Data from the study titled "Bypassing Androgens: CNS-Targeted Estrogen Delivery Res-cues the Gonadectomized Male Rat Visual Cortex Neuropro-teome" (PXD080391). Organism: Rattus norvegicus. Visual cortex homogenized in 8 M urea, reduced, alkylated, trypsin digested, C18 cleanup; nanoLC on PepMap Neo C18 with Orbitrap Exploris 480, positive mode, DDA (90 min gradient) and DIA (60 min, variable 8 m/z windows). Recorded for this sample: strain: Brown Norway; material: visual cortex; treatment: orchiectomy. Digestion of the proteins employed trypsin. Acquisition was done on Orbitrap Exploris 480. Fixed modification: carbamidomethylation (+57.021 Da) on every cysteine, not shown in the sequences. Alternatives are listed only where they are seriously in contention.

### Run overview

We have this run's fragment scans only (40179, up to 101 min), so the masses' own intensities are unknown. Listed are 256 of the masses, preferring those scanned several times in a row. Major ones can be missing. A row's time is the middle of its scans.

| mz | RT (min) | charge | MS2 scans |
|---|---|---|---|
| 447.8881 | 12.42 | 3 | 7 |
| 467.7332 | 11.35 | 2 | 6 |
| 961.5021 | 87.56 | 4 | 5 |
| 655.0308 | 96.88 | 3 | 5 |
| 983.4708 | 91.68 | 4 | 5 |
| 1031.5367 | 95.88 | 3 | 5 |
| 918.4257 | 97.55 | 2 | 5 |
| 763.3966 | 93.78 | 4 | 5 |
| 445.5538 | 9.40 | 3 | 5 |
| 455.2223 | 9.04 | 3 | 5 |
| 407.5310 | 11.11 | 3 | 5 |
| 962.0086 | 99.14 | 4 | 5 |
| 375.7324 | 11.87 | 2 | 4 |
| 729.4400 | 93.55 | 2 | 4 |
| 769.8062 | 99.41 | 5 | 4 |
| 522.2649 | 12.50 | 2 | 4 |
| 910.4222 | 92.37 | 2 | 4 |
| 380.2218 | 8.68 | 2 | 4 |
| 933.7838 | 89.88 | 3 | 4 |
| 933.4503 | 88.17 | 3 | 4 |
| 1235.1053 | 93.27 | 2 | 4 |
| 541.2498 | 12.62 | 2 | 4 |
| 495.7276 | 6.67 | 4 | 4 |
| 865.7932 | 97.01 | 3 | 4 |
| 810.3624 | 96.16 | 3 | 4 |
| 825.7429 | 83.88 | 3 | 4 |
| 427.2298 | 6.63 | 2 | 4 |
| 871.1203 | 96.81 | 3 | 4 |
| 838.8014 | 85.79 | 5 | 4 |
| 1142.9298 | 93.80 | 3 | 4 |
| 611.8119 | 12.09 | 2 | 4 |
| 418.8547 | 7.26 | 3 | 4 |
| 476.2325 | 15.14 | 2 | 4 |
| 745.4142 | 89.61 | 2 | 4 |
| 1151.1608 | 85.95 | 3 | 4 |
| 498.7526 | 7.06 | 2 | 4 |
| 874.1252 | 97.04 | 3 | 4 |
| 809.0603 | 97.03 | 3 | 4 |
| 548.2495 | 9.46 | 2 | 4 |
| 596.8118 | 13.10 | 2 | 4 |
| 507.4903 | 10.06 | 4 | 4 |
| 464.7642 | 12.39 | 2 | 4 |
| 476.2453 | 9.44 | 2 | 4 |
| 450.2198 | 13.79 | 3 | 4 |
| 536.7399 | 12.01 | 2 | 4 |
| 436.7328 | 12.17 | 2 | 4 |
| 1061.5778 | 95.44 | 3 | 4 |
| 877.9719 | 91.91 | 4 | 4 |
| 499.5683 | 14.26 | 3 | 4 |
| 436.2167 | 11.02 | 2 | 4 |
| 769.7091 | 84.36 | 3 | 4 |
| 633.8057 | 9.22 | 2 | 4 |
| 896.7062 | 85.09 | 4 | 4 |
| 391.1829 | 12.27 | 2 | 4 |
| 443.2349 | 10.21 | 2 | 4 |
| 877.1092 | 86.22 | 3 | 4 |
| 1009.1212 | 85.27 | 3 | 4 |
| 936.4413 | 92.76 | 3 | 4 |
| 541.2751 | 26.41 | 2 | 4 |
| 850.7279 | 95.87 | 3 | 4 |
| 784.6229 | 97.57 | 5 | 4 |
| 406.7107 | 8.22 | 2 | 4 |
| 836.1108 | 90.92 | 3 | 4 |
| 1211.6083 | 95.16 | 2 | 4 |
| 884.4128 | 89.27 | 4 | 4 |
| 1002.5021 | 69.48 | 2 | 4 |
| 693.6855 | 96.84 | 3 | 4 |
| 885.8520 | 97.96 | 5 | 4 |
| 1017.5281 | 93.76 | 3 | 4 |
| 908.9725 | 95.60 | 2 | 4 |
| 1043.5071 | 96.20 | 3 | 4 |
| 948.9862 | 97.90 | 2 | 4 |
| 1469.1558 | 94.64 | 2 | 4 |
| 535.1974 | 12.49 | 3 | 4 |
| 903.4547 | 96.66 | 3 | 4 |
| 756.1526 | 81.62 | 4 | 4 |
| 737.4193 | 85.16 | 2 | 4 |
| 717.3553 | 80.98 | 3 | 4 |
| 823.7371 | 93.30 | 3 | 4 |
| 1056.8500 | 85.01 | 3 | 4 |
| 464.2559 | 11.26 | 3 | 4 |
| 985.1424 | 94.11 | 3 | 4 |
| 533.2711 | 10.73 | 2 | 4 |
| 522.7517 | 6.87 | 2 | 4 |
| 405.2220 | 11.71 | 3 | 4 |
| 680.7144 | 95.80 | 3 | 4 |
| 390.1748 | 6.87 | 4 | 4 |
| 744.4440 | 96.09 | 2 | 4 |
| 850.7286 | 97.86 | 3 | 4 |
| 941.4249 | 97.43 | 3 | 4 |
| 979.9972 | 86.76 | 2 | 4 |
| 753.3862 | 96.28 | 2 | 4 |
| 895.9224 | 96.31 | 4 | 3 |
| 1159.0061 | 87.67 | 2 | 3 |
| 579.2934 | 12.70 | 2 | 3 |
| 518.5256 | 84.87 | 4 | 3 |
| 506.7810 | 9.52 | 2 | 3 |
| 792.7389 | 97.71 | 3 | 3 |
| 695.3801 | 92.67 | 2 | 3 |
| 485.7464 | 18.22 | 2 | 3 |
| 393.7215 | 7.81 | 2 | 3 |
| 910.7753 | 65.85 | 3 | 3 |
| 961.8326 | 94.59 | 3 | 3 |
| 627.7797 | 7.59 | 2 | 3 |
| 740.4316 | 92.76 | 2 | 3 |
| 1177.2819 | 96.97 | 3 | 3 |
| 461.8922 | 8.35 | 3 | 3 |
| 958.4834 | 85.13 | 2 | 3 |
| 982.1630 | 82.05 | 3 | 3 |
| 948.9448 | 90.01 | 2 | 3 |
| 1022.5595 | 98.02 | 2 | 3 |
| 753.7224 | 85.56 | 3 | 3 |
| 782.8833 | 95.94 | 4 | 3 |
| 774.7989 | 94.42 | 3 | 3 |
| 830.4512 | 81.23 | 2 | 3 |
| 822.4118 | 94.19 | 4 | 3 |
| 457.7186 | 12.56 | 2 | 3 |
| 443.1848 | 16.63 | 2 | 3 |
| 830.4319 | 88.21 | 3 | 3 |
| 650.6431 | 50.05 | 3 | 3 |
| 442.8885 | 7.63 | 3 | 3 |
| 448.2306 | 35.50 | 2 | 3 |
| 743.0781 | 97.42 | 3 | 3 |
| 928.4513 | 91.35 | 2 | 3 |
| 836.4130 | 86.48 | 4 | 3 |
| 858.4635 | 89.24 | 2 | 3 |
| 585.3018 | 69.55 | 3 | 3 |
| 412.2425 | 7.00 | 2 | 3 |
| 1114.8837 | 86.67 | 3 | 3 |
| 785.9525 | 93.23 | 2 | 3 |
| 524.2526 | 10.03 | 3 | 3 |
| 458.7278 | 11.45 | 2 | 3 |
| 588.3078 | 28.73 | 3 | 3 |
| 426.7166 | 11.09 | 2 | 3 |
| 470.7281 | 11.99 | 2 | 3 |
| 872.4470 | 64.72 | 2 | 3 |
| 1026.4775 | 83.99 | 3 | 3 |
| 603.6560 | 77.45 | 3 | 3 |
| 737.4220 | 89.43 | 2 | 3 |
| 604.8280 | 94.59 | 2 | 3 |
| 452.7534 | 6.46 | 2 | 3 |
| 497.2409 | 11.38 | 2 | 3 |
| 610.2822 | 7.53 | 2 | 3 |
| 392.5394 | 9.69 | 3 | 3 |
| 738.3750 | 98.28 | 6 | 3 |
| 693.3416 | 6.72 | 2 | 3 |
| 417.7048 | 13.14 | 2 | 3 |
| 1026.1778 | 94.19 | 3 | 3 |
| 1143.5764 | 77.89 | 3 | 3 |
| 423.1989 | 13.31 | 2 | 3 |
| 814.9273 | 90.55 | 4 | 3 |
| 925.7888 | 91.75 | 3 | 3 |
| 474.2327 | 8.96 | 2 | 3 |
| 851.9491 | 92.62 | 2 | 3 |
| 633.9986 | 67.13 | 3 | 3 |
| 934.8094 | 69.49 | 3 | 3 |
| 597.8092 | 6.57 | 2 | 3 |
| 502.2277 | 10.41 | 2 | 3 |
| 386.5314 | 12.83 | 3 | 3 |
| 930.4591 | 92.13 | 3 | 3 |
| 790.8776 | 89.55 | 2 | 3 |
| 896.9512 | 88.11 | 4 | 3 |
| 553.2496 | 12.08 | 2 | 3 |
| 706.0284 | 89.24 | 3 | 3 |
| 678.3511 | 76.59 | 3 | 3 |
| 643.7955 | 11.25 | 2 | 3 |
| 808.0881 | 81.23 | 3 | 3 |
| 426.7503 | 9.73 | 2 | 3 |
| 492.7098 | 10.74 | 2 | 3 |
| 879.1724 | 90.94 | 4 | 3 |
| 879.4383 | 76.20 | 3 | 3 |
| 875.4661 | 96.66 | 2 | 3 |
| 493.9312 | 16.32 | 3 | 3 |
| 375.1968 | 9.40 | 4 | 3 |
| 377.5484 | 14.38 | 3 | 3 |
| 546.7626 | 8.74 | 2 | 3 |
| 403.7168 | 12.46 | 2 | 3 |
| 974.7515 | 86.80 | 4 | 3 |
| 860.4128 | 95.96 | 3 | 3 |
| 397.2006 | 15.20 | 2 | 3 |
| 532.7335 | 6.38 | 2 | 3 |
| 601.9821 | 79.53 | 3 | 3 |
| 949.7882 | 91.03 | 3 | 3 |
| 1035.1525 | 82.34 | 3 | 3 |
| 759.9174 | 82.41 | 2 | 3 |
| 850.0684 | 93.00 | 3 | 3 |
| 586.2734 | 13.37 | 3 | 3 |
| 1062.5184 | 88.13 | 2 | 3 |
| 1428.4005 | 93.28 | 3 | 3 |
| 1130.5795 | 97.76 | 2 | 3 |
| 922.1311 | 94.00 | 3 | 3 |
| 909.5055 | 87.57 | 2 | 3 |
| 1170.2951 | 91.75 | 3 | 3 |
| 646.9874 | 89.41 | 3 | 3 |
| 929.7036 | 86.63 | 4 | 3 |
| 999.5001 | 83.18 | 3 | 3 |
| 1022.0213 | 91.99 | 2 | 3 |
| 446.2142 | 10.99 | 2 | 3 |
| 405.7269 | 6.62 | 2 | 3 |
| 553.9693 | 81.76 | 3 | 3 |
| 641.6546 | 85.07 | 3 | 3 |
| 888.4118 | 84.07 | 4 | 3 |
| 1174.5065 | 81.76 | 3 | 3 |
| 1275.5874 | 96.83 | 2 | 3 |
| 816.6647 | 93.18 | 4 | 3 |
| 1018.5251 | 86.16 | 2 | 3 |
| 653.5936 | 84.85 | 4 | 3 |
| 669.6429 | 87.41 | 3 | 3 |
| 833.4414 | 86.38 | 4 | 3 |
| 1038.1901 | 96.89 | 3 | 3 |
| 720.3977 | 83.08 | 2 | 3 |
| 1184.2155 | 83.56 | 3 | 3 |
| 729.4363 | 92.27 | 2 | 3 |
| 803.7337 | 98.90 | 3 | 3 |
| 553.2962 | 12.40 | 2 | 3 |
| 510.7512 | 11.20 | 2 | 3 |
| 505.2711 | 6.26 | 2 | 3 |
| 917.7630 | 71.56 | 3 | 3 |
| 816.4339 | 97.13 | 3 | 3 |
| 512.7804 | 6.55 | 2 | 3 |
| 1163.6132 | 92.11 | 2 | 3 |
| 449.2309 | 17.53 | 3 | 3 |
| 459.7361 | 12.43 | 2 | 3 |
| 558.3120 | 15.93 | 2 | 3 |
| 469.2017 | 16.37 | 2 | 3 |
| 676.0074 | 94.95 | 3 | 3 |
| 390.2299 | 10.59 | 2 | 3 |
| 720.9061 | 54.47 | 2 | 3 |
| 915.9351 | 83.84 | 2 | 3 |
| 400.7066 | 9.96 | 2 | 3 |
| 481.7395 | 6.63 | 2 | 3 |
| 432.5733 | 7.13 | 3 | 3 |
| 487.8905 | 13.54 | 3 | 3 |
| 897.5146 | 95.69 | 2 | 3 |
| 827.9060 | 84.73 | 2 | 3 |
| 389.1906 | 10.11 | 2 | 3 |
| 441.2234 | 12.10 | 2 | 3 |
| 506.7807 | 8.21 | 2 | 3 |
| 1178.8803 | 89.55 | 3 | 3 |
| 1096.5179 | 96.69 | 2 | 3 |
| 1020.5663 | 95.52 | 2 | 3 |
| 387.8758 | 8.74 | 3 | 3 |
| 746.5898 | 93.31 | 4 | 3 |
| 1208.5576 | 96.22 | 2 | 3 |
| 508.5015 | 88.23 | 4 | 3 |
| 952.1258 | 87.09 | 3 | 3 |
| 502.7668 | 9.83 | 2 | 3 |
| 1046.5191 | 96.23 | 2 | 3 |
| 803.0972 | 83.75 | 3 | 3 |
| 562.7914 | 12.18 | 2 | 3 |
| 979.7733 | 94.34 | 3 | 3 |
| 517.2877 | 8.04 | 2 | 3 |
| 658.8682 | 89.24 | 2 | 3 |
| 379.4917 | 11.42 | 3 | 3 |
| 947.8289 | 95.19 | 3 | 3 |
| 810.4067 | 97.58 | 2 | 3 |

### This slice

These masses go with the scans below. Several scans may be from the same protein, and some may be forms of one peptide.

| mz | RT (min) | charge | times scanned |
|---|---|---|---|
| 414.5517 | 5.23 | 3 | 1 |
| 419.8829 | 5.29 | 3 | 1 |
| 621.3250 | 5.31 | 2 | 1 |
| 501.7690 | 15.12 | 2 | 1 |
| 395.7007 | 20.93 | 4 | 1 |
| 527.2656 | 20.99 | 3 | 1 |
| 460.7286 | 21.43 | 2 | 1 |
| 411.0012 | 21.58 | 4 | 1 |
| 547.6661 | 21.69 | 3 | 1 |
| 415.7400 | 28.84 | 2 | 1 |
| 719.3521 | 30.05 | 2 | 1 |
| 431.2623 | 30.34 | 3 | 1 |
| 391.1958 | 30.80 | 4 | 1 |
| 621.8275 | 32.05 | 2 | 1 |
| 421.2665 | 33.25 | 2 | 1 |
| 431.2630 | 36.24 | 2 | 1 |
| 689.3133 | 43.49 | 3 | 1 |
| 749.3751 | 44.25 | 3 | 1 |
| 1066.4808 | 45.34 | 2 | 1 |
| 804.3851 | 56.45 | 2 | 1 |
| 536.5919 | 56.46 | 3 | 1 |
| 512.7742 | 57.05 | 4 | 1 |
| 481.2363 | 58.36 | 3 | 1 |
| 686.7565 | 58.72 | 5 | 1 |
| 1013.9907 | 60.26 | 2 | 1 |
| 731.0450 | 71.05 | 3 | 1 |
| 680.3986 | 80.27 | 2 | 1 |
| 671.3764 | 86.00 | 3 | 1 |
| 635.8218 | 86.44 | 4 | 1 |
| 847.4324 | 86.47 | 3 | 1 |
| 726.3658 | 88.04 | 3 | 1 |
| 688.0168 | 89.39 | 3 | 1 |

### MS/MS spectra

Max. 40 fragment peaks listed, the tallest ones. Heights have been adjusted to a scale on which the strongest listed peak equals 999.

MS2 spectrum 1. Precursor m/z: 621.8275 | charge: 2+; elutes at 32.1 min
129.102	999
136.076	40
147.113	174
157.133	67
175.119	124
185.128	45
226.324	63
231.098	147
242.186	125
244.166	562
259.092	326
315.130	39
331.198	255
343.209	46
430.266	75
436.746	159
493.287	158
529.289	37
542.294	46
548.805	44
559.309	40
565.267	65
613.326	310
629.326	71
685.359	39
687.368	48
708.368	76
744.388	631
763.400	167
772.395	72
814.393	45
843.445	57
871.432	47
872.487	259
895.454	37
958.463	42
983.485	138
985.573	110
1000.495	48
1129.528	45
Identified fragments: y1 (175.119), a3 (244.166), b7 (629.326), y7 (685.359), y8 (772.395)
Putative peptide: ASLQASAAAPEAR - 0.80; else RDRELGSGHSK with an M+1 precursor - 0.05
Protein: AMP deaminase 2 (Ampd2, Q02356), if the peptide is right
Likely co-fragmented peptide: IGNSYFKEER, charge 2, m/z 621.81; its peaks: y5 (708.368), y6 (871.432), y7 (958.463), y9 (1129.528)

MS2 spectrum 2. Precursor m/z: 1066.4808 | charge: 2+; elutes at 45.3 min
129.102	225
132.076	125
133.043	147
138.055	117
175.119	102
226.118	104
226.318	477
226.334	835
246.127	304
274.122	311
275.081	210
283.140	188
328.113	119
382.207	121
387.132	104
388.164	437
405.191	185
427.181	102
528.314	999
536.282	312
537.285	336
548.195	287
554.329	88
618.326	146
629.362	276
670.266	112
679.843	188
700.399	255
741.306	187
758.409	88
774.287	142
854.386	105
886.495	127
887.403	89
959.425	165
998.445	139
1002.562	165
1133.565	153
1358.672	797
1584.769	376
Identified fragments: y1-H2O (129.102), a1 (133.043), internal PQ (226.118), a2 (246.127), b2 (274.122), internal NC (275.081), internal PGQ (283.140), internal PGQV (382.207), internal CPE (387.132), b3 (388.164), y5 (528.314), b4 (548.195), y6 (629.362), y13++ (679.843), y7 (700.399), b6 (774.287), y9 (886.495), y11 (1133.565), y13 (1358.672), y15 (1584.769)
Putative peptide: CLNCPEPQCSSVATPGQVK - 0.99
Protein: E3 ubiquitin-protein ligase RNF14 (Rnf14, A6J3G1)

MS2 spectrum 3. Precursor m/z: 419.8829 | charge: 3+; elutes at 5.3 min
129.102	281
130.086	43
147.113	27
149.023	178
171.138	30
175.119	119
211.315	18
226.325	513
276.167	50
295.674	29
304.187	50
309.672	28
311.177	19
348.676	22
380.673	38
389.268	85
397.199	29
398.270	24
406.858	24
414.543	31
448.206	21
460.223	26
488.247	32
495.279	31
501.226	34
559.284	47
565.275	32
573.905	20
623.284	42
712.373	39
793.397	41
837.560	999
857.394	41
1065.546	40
Identified fragments: b2++ (129.102), y1 (175.119), y2 (276.167), b6-NH3++ (309.672), y6-CH4SO++ (348.676), y6++ (380.673), y4-CH4SO (488.247), y9++ (501.226), y5-CH4SO (559.284), y10++ (565.275), y5 (623.284), y7-CH4SO (793.397), y7 (857.394), y10-CH4SO (1065.546)
Putative peptide: KKGSPHAM[+15.9949]ETR - 0.99
Protein: Prefoldin subunit 3 (Vbp1, A6KU95)

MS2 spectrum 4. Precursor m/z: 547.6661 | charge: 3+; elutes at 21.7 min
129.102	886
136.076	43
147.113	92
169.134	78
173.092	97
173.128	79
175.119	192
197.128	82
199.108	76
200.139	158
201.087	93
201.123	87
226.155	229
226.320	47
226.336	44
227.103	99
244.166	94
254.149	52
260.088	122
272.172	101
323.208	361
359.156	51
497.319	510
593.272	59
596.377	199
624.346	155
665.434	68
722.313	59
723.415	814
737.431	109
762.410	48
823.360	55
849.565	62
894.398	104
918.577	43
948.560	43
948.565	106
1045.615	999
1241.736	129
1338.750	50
Identified fragments: internal PV-CO (169.134), a2 (173.128), y1 (175.119), internal PV (197.128), internal PE-CO (199.108), internal AK (200.139), b2 (201.123), internal KP (226.155), internal PE (227.103), a3 (244.166), b3-H2O (254.149), y2 (272.172), internal PPK (323.208), y4 (497.319), b6 (596.377), y6 (723.415), b9 (918.577), y8 (948.560), y9 (1045.615), b12 (1241.736)
Putative peptide: LSAKPVPPKPEPKPR - 0.99
Protein: High mobility group nucleosome-binding domain-containing protein 3 (Hmgn3, Q66H40)
Likely co-fragmented peptide: AEATESAMER, charge 2, m/z 547.74; its peaks: b2 (201.087), y5 (593.272), y6 (722.313), y7 (823.360), y8 (894.398)

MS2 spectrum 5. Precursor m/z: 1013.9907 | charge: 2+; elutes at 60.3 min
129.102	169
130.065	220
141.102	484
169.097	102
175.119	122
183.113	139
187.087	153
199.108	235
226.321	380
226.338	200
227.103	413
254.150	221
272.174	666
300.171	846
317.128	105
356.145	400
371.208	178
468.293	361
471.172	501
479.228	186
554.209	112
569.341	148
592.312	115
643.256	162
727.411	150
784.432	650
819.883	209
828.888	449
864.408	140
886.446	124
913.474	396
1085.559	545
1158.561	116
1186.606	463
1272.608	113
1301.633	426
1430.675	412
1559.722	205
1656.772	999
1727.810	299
Identified fragments: internal AP-CO (141.102), internal AP (169.097), y1 (175.119), internal TP (199.108), internal PE (227.103), y2 (272.174), b2 (300.171), internal PEE (356.145), b3 (371.208), y4 (468.293), internal PEED (471.172), y5 (569.341), internal PEEDTA (643.256), y7 (727.411), y8 (784.432), y16-H2O++ (819.883), y16++ (828.888), y17++ (864.408), y9 (913.474), y11 (1085.559), y12 (1186.606), y13 (1301.633), y14 (1430.675), y15 (1559.722), y16 (1656.772), y17 (1727.810)
Putative peptide: LWAPEEDTATEGGTTPVPR - 0.99
Protein: Capping protein regulator and myosin 1 linker 2 (Carmil2, A0A8I6AF10)

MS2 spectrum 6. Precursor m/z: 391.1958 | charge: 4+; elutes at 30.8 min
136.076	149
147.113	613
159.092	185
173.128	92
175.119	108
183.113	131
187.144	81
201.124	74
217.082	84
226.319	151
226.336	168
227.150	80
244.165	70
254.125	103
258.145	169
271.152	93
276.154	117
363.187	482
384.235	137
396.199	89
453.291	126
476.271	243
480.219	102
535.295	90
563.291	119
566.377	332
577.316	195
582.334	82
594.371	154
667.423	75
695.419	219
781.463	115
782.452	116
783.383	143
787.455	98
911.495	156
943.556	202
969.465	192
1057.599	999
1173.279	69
Identified fragments: immonium W (159.092), y1 (175.119), b4 (480.219), y6 (783.383), y7 (969.465)
Putative peptide: HLDNLWEEHRGR - 0.90
Protein: E3 ubiquitin-protein ligase RNF14 (Rnf14, A6J3G1)
Likely co-fragmented peptide: LNRPLTLSEK, charge 3, m/z 390.90; its peaks: y1 (147.113), y2 (276.154), y3 (363.187), b3 (384.235), y4 (476.271), y5 (577.316), b5 (594.371), b6 (695.419), y7 (787.455), y8 (943.556), y9 (1057.599)

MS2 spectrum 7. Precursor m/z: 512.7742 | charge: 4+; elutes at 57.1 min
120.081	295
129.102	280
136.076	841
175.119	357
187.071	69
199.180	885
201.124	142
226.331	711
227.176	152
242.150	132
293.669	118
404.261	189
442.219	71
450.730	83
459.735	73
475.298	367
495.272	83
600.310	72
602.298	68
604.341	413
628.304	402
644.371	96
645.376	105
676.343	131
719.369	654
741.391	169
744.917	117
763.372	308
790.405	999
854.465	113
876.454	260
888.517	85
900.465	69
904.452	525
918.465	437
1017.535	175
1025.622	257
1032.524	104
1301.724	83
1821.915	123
Identified fragments: immonium Y (136.076), y1 (175.119), internal AD (187.071), a2 (199.180), b2 (227.176), internal LQ (242.150), y5-H2O++ (293.669), y3 (404.261), y8-H2O++ (450.730), y8++ (459.735), y4 (475.298), y5 (604.341), y6 (719.369), y7 (790.405), b7 (854.465), y8 (918.465), b8 (1017.535), y15 (1821.915)
Putative peptide: LIDLRNEYLQADEATKR - 0.99
Protein: E3 ubiquitin-protein ligase RNF14 (Rnf14, A6J3G1)

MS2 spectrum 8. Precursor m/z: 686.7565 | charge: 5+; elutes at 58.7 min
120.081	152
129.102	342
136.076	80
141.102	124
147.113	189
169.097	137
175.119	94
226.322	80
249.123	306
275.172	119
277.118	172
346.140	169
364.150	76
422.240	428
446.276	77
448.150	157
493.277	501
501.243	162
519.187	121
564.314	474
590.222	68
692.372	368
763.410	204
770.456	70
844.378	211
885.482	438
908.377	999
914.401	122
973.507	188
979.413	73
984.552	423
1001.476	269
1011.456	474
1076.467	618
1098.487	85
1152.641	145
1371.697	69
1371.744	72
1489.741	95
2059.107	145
Identified fragments: immonium F (120.081), y1 (175.119), y9++ (501.243), b26+++ (885.482), y9 (1001.476)
Putative peptide: AKLEQALSPEVLELRNESGGHAVPAGSETHFR - 0.60
Protein: BolA-like protein 1 (Bola1, A0A8I6AAH7), if the peptide is right
Likely co-fragmented peptide: KGFIGPGIDVPAPDM[+15.9949]STGER, charge 3, m/z 687.34; its peaks: b4 (446.276), b8 (770.456), y8 (908.377), y9 (979.413), b10 (984.552), y10 (1076.467), b12 (1152.641)

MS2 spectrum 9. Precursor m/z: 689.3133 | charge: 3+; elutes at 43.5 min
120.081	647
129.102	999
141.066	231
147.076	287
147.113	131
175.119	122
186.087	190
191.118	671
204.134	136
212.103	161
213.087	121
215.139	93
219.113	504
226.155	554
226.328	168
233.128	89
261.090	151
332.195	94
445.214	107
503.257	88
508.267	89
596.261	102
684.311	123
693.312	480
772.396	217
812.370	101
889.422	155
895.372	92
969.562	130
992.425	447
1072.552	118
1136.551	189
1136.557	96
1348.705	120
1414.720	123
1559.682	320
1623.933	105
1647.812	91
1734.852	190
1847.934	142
Identified fragments: immonium F (120.081), y1 (175.119), b2 (186.087), y4 (596.261), y5 (693.312), y7 (895.372), y8 (992.425)
Putative peptide: ANPYKHFTDPDSPCFNR - 0.90
Protein: E3 ubiquitin-protein ligase RNF14 (Rnf14, A6J3G1)

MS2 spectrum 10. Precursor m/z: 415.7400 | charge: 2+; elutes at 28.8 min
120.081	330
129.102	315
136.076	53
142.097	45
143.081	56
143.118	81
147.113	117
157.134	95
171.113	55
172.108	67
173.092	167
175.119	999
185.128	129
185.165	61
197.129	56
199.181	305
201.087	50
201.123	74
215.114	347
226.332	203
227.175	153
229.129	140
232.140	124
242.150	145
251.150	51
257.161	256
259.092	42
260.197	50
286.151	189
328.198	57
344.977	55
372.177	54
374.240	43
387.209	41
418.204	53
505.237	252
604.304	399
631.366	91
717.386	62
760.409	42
Identified fragments: y1 (175.119), a2 (199.181), y2-NH3 (215.114), b2 (227.175), y2 (232.140), y4 (418.204), y5 (505.237), y6 (604.304), y7 (717.386)
Putative peptide: LLVSGEGR - 0.99
Protein: Alanine aminotransferase 1 (Gpt, P25409)

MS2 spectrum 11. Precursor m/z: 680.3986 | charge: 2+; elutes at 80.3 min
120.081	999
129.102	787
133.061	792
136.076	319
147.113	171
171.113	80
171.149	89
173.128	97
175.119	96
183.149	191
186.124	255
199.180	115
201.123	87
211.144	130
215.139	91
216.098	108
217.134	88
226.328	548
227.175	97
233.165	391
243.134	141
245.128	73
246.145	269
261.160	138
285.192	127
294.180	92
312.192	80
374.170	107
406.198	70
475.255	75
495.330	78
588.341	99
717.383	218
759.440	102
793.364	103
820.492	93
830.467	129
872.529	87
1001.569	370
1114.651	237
Identified fragments: y1 (133.061), immonium Y (136.076), b2 (186.124), y2 (246.145), b3 (285.192), internal PIT-H2O (294.180), internal PIT (312.192), internal YLE (406.198), internal PITY (475.255), b5 (495.330), internal PITYL (588.341), internal PITYLE (717.383), b7 (759.440), b8 (872.529), b9 (1001.569), b10 (1114.651)
Putative peptide: GKVPITYLELLN - 0.99
Protein: Endophilin-B1 (Sh3glb1, Q6AYE2)

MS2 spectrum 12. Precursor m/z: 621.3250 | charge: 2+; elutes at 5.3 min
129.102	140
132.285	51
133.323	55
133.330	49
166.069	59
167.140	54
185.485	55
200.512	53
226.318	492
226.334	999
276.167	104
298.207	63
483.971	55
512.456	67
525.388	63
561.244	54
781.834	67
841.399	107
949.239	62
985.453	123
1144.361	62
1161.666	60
Identified fragments: y2 (276.167), y7 (841.399), y9 (985.453)
Putative peptide: KKGSPHAMETR - 0.90
Protein: Prefoldin subunit 3 (Vbp1, A6KU95)

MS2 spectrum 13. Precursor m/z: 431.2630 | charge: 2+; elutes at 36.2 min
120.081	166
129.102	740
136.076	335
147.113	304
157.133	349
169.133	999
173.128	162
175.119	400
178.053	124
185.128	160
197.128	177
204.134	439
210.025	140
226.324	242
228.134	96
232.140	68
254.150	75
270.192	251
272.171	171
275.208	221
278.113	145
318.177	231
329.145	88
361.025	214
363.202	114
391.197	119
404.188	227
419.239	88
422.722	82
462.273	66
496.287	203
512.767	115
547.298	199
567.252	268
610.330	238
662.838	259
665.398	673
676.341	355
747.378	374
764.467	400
Identified fragments: none
Putative peptide: unknown

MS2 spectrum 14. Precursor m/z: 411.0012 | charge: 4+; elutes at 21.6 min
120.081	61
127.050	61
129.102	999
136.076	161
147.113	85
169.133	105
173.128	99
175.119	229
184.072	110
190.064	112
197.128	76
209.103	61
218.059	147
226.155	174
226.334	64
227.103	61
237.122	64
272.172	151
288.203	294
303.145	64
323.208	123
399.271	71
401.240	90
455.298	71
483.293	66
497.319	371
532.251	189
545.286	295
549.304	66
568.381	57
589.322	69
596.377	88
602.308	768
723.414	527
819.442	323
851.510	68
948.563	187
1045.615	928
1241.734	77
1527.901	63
The same neutral mass as scan 4, in a different charge state and at about the same time. Shared peaks include that scan's b6, b12, y1, y2, y4, y6, y8 and y9.
Identified fragments: a2 (173.128), y1 (175.119), y2 (272.172), internal PPK (323.208), y4 (497.319), internal PPKPE (549.304), a6 (568.381), b6 (596.377), y6 (723.414), y7 (851.510), y8 (948.563), y9 (1045.615), b12 (1241.734), y14 (1527.901)
Putative peptide: LSAKPVPPKPEPKPR - 0.99
Protein: High mobility group nucleosome-binding domain-containing protein 3 (Hmgn3, Q66H40)

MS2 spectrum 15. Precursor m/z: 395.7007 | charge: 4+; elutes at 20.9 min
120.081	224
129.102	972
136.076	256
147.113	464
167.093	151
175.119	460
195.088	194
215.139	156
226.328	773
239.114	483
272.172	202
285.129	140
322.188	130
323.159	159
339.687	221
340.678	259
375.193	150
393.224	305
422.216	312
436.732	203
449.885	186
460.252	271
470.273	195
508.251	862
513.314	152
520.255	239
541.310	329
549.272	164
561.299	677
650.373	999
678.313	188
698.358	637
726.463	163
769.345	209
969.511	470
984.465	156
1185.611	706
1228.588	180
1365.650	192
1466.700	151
Identified fragments: y1 (175.119), b2 (215.139), y2 (272.172), y6-H2O++ (340.678), y4 (460.252), y5 (561.299), y6 (698.358), b7 (769.345), y11 (1228.588), y12 (1365.650), y13 (1466.700)
Putative peptide: LTHDTSNIHTSTPR - 0.99
Protein: WD repeat domain 47 (Wdr47, G3V9M3)
Likely co-fragmented peptide: ALREAHDAFR, charge 3, m/z 395.88; its peaks: y2 (322.188), y3 (393.224), b4 (470.273), y4 (508.251), b5 (541.310)

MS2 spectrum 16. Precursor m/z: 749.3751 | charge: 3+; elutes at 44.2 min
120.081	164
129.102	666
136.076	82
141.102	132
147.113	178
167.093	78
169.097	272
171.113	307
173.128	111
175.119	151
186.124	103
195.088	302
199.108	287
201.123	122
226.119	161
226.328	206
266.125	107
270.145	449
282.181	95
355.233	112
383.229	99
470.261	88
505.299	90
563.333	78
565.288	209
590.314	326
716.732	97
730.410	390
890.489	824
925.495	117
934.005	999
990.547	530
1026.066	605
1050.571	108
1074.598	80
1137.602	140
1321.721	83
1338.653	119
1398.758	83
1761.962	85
Identified fragments: immonium F (120.081), y1-H2O (129.102), immonium Y (136.076), y1 (147.113), a2 (167.093), y2-H2O (186.124), b2 (195.088), b3 (266.125), y6 (590.314)
Putative peptide: GHASAPYFGKEEPSVVPTSTGK - 0.60
Protein: RGD1560158 (Predicted), isoform CRA_b (Ndufaf2, A6I5J8), if the peptide is right

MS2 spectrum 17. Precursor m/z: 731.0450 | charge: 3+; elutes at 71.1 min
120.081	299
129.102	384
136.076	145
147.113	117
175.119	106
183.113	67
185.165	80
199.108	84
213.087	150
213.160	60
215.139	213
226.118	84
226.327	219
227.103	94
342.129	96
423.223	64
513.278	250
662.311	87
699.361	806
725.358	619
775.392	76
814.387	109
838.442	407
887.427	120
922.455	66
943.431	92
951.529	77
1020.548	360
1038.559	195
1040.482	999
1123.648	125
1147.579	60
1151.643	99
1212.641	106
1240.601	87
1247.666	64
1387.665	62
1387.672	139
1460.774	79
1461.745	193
Identified fragments: y1 (175.119), internal PE-CO (199.108), internal PD (213.087), internal PE (227.103), internal PED (342.129), b5 (513.278), y6 (699.361), b7 (725.358), y7 (814.387), b8 (838.442), y8 (943.431), b9 (951.529), b10-H2O (1020.548), b10 (1038.559), y9 (1040.482), a11 (1123.648), b11 (1151.643), y11 (1240.601)
Putative peptide: RTSPAPDILSLPEDPCLGPR - 0.99
Protein: Capping protein regulator and myosin 1 linker 2 (Carmil2, A0A8I6AF10)

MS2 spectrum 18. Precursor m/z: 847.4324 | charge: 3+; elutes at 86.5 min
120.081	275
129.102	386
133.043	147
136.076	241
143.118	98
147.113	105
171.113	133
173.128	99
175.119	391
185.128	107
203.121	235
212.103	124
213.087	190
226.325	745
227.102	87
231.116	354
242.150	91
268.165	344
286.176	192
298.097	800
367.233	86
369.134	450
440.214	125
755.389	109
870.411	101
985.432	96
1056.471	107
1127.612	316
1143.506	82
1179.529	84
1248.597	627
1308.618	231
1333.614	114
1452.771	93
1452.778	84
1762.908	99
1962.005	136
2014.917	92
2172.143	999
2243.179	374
Identified fragments: immonium F (120.081), a1 (133.043), y1 (175.119), b2 (298.097), b3 (369.134), y15 (1762.908), y17 (1962.005), y19 (2172.143), y20 (2243.179)
Putative peptide: CHAPLAQAQALVTSELERFQDR - 0.60
Protein: Protein FAM136A (Fam136a, B0BN94), if the peptide is right
Likely co-fragmented peptide: MVIPGGIDVNTYLQKPSQGM[+15.9949]TSADDFFQGTR, charge 4, m/z 848.16; its peaks: b2 (231.116), y6 (755.389), y7 (870.411), y8 (985.432), y9 (1056.471), y10 (1143.506)

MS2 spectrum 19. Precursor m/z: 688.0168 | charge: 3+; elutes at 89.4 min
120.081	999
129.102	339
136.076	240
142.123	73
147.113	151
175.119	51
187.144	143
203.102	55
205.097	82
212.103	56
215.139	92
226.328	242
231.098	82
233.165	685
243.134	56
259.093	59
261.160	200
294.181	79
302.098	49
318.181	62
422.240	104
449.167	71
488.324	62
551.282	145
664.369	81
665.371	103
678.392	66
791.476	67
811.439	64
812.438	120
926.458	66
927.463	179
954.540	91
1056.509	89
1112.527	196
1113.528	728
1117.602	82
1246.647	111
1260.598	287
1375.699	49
Identified fragments: immonium F (120.081), y1-H2O (129.102), immonium Y (136.076), y1 (147.113), a2 (187.144), b2 (215.139), y5 (678.392), y6 (791.476), y7 (954.540), y8 (1117.602), y9 (1246.647)
Putative peptide: ITTEEEIEYYIQQFKK - 0.90
Protein: Bifunctional epoxide hydrolase 2 (Ephx2, P80299)
Likely co-fragmented peptide: IFGEDFIEQFK, charge 2, m/z 686.84; its peaks: b2 (261.160), y2 (294.181), b3 (318.181), y3 (422.240), y4 (551.282), y5 (664.369), y6 (811.439), y7 (926.458), y9 (1112.527)

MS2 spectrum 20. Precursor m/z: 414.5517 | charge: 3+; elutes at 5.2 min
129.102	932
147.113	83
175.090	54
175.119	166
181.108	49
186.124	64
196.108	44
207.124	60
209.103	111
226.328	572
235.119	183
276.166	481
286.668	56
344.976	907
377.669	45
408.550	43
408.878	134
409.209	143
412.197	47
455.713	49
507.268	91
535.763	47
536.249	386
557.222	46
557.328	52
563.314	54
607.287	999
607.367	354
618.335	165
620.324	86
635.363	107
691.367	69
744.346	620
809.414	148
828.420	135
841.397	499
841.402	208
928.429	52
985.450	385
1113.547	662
Same neutral mass as scan 12, in a different charge state and at about the same time. Recurring here: scan 12's y2, y7 and y9.
Identified fragments: b2++ (129.102), y1 (175.119), internal HA-CO (181.108), internal KG (186.124), internal PH-CO (207.124), internal HA (209.103), internal PH (235.119), y2 (276.166), prec-H2O+++ (408.550), prec-NH3+++ (408.878), prec-NH3+++ isotope (409.209), y7-H2O++ (412.197), y8-H2O++ (455.713), y4 (536.249), y5 (607.287), a6 (607.367), b6-NH3 (618.335), b6 (635.363), y6 (744.346), y7 (841.397), y8 (928.429), y9 (985.450), y10 (1113.547)
Putative peptide: KKGSPHAMETR - 0.99
Protein: Prefoldin subunit 3 (Vbp1, A6KU95)

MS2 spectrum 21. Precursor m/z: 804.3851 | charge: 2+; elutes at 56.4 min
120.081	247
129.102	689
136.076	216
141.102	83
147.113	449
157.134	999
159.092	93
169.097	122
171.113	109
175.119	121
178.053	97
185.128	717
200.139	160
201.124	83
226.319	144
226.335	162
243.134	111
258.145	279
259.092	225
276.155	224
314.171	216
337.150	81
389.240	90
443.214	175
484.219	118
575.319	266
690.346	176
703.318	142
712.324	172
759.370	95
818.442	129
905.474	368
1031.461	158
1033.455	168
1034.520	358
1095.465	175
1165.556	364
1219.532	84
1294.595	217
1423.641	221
Identified fragments: y1-H2O (129.102), y1 (147.113), a2 (157.134), immonium W (159.092), b2 (185.128), internal LE (243.134), y2-H2O (258.145), internal EE (259.092), y2 (276.155), b3 (314.171), y3 (389.240), b4 (443.214), y4 (575.319), y5 (690.346), y11-H2O++ (703.318), y11++ (712.324), y6 (818.442), y7 (905.474), b9 (1033.455), y8 (1034.520), y9 (1165.556), b10 (1219.532), y10 (1294.595), y11 (1423.641)
Putative peptide: ALEEMESKDWLEK - 0.99
Protein: E3 ubiquitin-protein ligase RNF14 (Rnf14, A6J3G1)

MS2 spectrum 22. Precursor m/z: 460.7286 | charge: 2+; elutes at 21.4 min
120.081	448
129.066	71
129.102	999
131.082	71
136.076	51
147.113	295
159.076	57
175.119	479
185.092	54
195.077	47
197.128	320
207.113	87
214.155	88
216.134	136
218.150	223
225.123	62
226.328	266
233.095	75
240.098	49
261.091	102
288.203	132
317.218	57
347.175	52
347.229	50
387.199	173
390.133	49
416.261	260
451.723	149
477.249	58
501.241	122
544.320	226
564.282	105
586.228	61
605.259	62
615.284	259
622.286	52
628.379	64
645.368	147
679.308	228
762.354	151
Identified fragments: y1-H2O (129.102), y1 (147.113), a2 (214.155), y2 (218.150), b2-NH3 (225.123), y3 (317.218), prec-H2O++ (451.723), y4 (477.249), y5 (564.282), b5-H2O (586.228), y6 (679.308)
Putative peptide: QLDSCVAK - 0.99
Protein: Protein FAM136A (Fam136a, B0BN94)
Likely co-fragmented peptide: SKMEEQTQQIR, charge 3, m/z 459.90; its peaks: y1 (175.119), b2 (216.134), y2 (288.203), b3 (347.175), y3 (416.261), y4 (544.320), b5 (605.259), y5 (645.368)

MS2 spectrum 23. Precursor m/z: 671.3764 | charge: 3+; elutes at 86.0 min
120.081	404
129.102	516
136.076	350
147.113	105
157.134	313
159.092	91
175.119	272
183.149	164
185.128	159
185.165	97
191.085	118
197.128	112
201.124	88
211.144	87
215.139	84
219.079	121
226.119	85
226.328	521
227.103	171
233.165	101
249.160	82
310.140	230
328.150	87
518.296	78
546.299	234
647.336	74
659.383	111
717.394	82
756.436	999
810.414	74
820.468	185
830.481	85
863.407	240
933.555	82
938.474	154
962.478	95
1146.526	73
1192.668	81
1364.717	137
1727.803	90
Identified fragments: immonium F (120.081), a2 (157.134), y1 (175.119), b2 (185.128), internal PET-H2O (310.140), internal PET (328.150), y5 (546.299), y6 (659.383), b7 (717.394), y7 (756.436), b8 (830.481)
Putative peptide: IAQFLSGIPETVPLSAVNR - 0.90
Protein: 3-ketoacyl-CoA thiolase A, peroxisomal (Acaa1a, P21775) (or a close relative)
Likely co-fragmented peptide: FSHPEIVQLVSELETER, charge 3, m/z 671.68; its peaks: y5 (647.336), b7 (810.414), y7 (863.407), b8 (938.474), y8 (962.478)

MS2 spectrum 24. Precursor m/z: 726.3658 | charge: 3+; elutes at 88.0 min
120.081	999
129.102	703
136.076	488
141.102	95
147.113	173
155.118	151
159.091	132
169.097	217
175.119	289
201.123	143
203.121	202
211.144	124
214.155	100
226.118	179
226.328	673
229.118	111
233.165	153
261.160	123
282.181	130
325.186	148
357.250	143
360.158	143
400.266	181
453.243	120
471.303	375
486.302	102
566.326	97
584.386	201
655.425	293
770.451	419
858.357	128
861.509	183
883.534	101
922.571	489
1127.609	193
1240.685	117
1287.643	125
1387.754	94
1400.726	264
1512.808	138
Identified fragments: immonium F (120.081), y1-H2O (129.102), immonium Y (136.076), y1 (147.113), internal PVQ (325.186), y3 (357.250), internal PQVQ (453.243), internal PQVQL (566.326), b8 (858.357), y8 (922.571)
Putative peptide: CNPVQGAMYSFPQVQLPLK - 0.60
Protein: Alanine aminotransferase 1 (Gpt, P25409), if the peptide is right

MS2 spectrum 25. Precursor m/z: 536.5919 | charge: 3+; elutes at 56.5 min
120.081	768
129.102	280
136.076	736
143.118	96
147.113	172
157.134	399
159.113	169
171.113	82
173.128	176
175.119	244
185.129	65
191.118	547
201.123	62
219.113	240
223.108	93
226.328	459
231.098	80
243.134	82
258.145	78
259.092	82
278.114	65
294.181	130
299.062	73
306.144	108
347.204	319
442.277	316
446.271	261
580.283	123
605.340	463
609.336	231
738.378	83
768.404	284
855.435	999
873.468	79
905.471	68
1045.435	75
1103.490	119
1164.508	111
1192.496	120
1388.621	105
Same neutral mass as scan 21, at another charge and at about the same time. Shared peaks include scan 21's b2, y1 and y7.
Identified fragments: y1-H2O (129.102), y1 (147.113), a2 (157.134), b2 (185.129), y2-H2O (258.145), y7 (905.471)
Putative peptide: ALEEMESKDWLEK - 0.90
Protein: E3 ubiquitin-protein ligase RNF14 (Rnf14, A6J3G1)
Likely co-fragmented peptide: VADPDHDHTGFLTEYVATR, charge 4, m/z 536.76; its peaks: b2 (171.113), y1 (175.119), y3 (347.204), y4 (446.271), y5 (609.336), y6 (738.378), b10 (1045.435), b11 (1192.496)

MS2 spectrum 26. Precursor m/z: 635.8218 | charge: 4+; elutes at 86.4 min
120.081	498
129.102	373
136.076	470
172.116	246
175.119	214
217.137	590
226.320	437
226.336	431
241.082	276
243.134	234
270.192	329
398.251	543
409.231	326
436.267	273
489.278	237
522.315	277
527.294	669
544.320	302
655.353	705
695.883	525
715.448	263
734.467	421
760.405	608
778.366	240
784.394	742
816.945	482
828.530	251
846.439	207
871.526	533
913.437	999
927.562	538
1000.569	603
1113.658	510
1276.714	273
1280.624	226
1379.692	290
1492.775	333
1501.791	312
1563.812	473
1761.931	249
Identified fragments: immonium F (120.081), y1 (175.119), b7 (778.366), y14++ (846.439), y10 (1280.624), y11 (1379.692), y12 (1492.775), y13 (1563.812)
Putative peptide: CHAPLAQAQALVTSELERFQDR - 0.90
Protein: Protein FAM136A (Fam136a, B0BN94)

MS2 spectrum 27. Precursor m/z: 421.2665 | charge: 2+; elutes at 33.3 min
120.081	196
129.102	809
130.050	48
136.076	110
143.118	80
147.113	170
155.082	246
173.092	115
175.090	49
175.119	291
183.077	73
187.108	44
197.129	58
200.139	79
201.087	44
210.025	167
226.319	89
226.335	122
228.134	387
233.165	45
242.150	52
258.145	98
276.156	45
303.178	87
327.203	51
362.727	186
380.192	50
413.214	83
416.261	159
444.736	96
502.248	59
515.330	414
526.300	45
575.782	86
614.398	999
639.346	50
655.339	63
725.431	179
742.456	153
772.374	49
Identified fragments: y1 (175.119), a2 (200.139), b2 (228.134), internal LQ (242.150), y2 (303.178), b3 (327.203), y3 (416.261), y4 (515.330), y5 (614.398), y6-NH3 (725.431), y6 (742.456)
Putative peptide: VQVVLQR - 0.99
Protein: Capping protein regulator and myosin 1 linker 2 (Carmil2, A0A8I6AF10)

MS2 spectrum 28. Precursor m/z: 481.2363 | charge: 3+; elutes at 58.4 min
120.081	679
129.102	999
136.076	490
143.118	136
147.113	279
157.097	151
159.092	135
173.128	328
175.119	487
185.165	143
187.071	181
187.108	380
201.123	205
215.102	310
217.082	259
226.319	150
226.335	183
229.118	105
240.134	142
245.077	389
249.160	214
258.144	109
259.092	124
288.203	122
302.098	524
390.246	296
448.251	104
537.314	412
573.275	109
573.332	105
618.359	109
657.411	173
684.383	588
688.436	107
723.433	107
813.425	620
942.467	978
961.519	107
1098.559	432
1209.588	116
Identified fragments: immonium F (120.081), internal GV-CO (129.102), internal GV (157.097), y1 (175.119), internal EG (187.071), a2 (187.108), internal VE-CO (201.123), b2 (215.102), internal DE-CO (217.082), internal VE (229.118), internal DE (245.077), internal EE (259.092), internal DEG (302.098), y3 (390.246), y4 (537.314), y5 (684.383), y6 (813.425), y7 (942.467), y9 (1098.559), y10-H2O (1209.588)
Putative peptide: VDEGVEEFFSKR - 0.99
Protein: Capping protein regulator and myosin 1 linker 2 (Carmil2, A0A8I6AF10)

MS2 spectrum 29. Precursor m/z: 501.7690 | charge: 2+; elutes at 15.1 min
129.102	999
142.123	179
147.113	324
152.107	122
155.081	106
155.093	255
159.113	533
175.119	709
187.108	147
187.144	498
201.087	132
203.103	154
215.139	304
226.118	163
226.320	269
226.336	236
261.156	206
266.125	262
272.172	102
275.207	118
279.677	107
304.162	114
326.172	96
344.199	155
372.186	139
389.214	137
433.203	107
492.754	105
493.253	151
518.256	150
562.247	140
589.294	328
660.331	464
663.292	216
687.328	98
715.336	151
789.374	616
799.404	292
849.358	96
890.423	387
Identified fragments: a2 (159.113), y1 (175.119), b2 (187.108), y5++ (344.199), prec-NH3++ (493.253), b6 (715.336), y6-NH3 (799.404)
Putative peptide: SVERENIR - 0.99
Protein: Protein FAM136A (Fam136a, B0BN94)
Likely co-fragmented peptide: LTEAAEQNK, charge 2, m/z 502.26; its peaks: y1 (147.113), b2 (215.139), y2 (261.156), y3 (389.214), y4 (518.256), y5 (589.294), y6 (660.331), y7 (789.374), y8 (890.423)

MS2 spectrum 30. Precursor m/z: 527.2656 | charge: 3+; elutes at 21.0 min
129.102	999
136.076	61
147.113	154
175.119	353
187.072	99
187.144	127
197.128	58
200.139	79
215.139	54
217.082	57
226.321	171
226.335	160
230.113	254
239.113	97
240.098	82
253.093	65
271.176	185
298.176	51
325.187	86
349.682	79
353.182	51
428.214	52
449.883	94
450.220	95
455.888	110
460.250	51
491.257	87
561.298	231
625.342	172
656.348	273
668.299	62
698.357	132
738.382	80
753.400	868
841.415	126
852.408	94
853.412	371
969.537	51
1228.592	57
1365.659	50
The same neutral mass as scan 15, at another charge and at about the same time. Shared peaks include scan 15's b2, y1, y4, y5, y6, y11 and y12.
Identified fragments: y1 (175.119), a2 (187.144), b2-H2O (197.128), b2 (215.139), y6++ (349.682), y12+++ (455.888), y4 (460.250), y5 (561.298), y6 (698.357), y11 (1228.592), y12 (1365.659)
Putative peptide: LTHDTSNIHTSTPR - 0.90
Protein: WD repeat domain 47 (Wdr47, G3V9M3)

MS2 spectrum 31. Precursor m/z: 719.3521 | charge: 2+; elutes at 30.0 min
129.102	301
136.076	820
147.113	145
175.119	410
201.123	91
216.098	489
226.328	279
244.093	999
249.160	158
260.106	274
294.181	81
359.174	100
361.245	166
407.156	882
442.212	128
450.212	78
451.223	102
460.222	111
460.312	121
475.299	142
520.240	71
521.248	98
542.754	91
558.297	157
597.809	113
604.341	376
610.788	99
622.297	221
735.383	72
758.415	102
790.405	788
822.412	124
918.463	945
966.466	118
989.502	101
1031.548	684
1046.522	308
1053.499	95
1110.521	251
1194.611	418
Compared with scan 7, this peptide measures about 610.38 Da lighter. Shared peaks include that scan's y1, y4, y5, y7 and y8. Shifted by that mass: scan 7's b7 to 244.093 (b2 here), b8 to 407.156 (b3 here).
Identified fragments: immonium Y (136.076), y1 (175.119), a2 (216.098), b2 (244.093), b3 (407.156), y8-NH3++ (451.223), y4 (475.299), b4 (520.240), y10++ (597.809), y5 (604.341), y7 (790.405), y8 (918.463), y9 (1031.548), y10 (1194.611)
Putative peptide: NEYLQADEATKR - 0.99
Protein: E3 ubiquitin-protein ligase RNF14 (Rnf14, A6J3G1)

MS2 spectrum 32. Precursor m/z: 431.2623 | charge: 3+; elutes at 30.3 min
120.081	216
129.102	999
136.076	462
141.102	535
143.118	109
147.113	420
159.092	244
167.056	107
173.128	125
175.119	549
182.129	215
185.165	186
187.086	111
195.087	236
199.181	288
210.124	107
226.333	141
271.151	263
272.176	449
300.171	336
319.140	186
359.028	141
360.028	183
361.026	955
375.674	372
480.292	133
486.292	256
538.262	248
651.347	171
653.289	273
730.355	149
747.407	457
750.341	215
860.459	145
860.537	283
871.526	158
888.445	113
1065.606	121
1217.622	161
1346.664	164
Identified fragments: y1-H2O (129.102), y1 (147.113), a2 (199.181), y4 (486.292), y8 (871.526), y10 (1065.606)
Putative peptide: LIGHSLGKPLEK - 0.90
Protein: Rab3 GTPase-activating protein catalytic subunit (Rab3gap1, F1LP59)

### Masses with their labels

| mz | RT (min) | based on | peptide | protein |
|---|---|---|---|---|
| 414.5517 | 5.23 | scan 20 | KKGSPHAMETR | Vbp1 |
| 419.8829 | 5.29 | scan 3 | KKGSPHAM[+15.9949]ETR | Vbp1 |
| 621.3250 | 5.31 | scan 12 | KKGSPHAMETR | Vbp1 |
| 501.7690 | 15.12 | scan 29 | SVERENIR | Fam136a |
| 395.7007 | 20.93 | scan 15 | LTHDTSNIHTSTPR | Wdr47 |
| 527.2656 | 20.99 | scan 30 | LTHDTSNIHTSTPR | Wdr47 |
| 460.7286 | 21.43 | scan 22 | QLDSCVAK | Fam136a |
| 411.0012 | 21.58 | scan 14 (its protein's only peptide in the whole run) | LSAKPVPPKPEPKPR | Hmgn3 (rests on one peptide) |
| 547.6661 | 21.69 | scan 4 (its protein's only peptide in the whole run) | LSAKPVPPKPEPKPR | Hmgn3 (rests on one peptide) |
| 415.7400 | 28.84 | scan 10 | LLVSGEGR | Gpt |
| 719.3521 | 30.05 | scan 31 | NEYLQADEATKR | Rnf14 |
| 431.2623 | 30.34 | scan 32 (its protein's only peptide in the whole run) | LIGHSLGKPLEK | Rab3gap1 (rests on one peptide) |
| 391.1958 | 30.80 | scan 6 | HLDNLWEEHRGR | Rnf14 |
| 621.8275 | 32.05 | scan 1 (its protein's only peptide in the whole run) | ASLQASAAAPEAR (uncertain) | Ampd2, if the peptide is right (rests on one peptide) |
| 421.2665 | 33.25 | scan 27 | VQVVLQR | Carmil2 |
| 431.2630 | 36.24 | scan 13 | unknown | - |
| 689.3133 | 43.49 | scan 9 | ANPYKHFTDPDSPCFNR | Rnf14 |
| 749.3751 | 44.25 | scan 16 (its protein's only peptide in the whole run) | GHASAPYFGKEEPSVVPTSTGK (uncertain) | Ndufaf2, if the peptide is right (rests on one peptide) |
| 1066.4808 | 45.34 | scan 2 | CLNCPEPQCSSVATPGQVK | Rnf14 |
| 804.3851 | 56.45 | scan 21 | ALEEMESKDWLEK | Rnf14 |
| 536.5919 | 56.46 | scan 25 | ALEEMESKDWLEK | Rnf14 |
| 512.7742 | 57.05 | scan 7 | LIDLRNEYLQADEATKR | Rnf14 |
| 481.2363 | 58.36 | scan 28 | VDEGVEEFFSKR | Carmil2 |
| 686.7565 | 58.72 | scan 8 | AKLEQALSPEVLELRNESGGHAVPAGSETHFR (uncertain) | Bola1, if the peptide is right |
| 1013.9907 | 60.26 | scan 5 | LWAPEEDTATEGGTTPVPR | Carmil2 |
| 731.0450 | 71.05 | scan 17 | RTSPAPDILSLPEDPCLGPR | Carmil2 |
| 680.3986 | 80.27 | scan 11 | GKVPITYLELLN | Sh3glb1 |
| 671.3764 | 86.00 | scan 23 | IAQFLSGIPETVPLSAVNR | Acaa1a (or a close relative) |
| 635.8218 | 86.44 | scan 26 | CHAPLAQAQALVTSELERFQDR | Fam136a |
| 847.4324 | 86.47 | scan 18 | CHAPLAQAQALVTSELERFQDR (uncertain) | Fam136a, if the peptide is right |
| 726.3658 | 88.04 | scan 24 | CNPVQGAMYSFPQVQLPLK (uncertain) | Gpt, if the peptide is right |
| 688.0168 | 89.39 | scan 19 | ITTEEEIEYYIQQFKK | Ephx2 |

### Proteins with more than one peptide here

- Scans 2, 6, 7, 9, 21, 25 and 31: 6 peptides of E3 ubiquitin-protein ligase RNF14 (Rnf14, A6J3G1). These scans cover residues 109-120, 267-285, 362-378, 392-404 and 445-461 of its 479 residues.
- Scans 5, 17, 27 and 28: 4 peptides of Capping protein regulator and myosin 1 linker 2 (Carmil2, A0A8I6AF10). These scans cover residues 1016-1027, 1034-1052, 1173-1179 and 1284-1303 of its 1395 residues.
- Scans 22, 26 and 29: 3 peptides of Protein FAM136A (Fam136a, B0BN94). These scans cover residues 19-26, 57-78 and 106-113 of its 138 residues. Scan 18 may belong here too.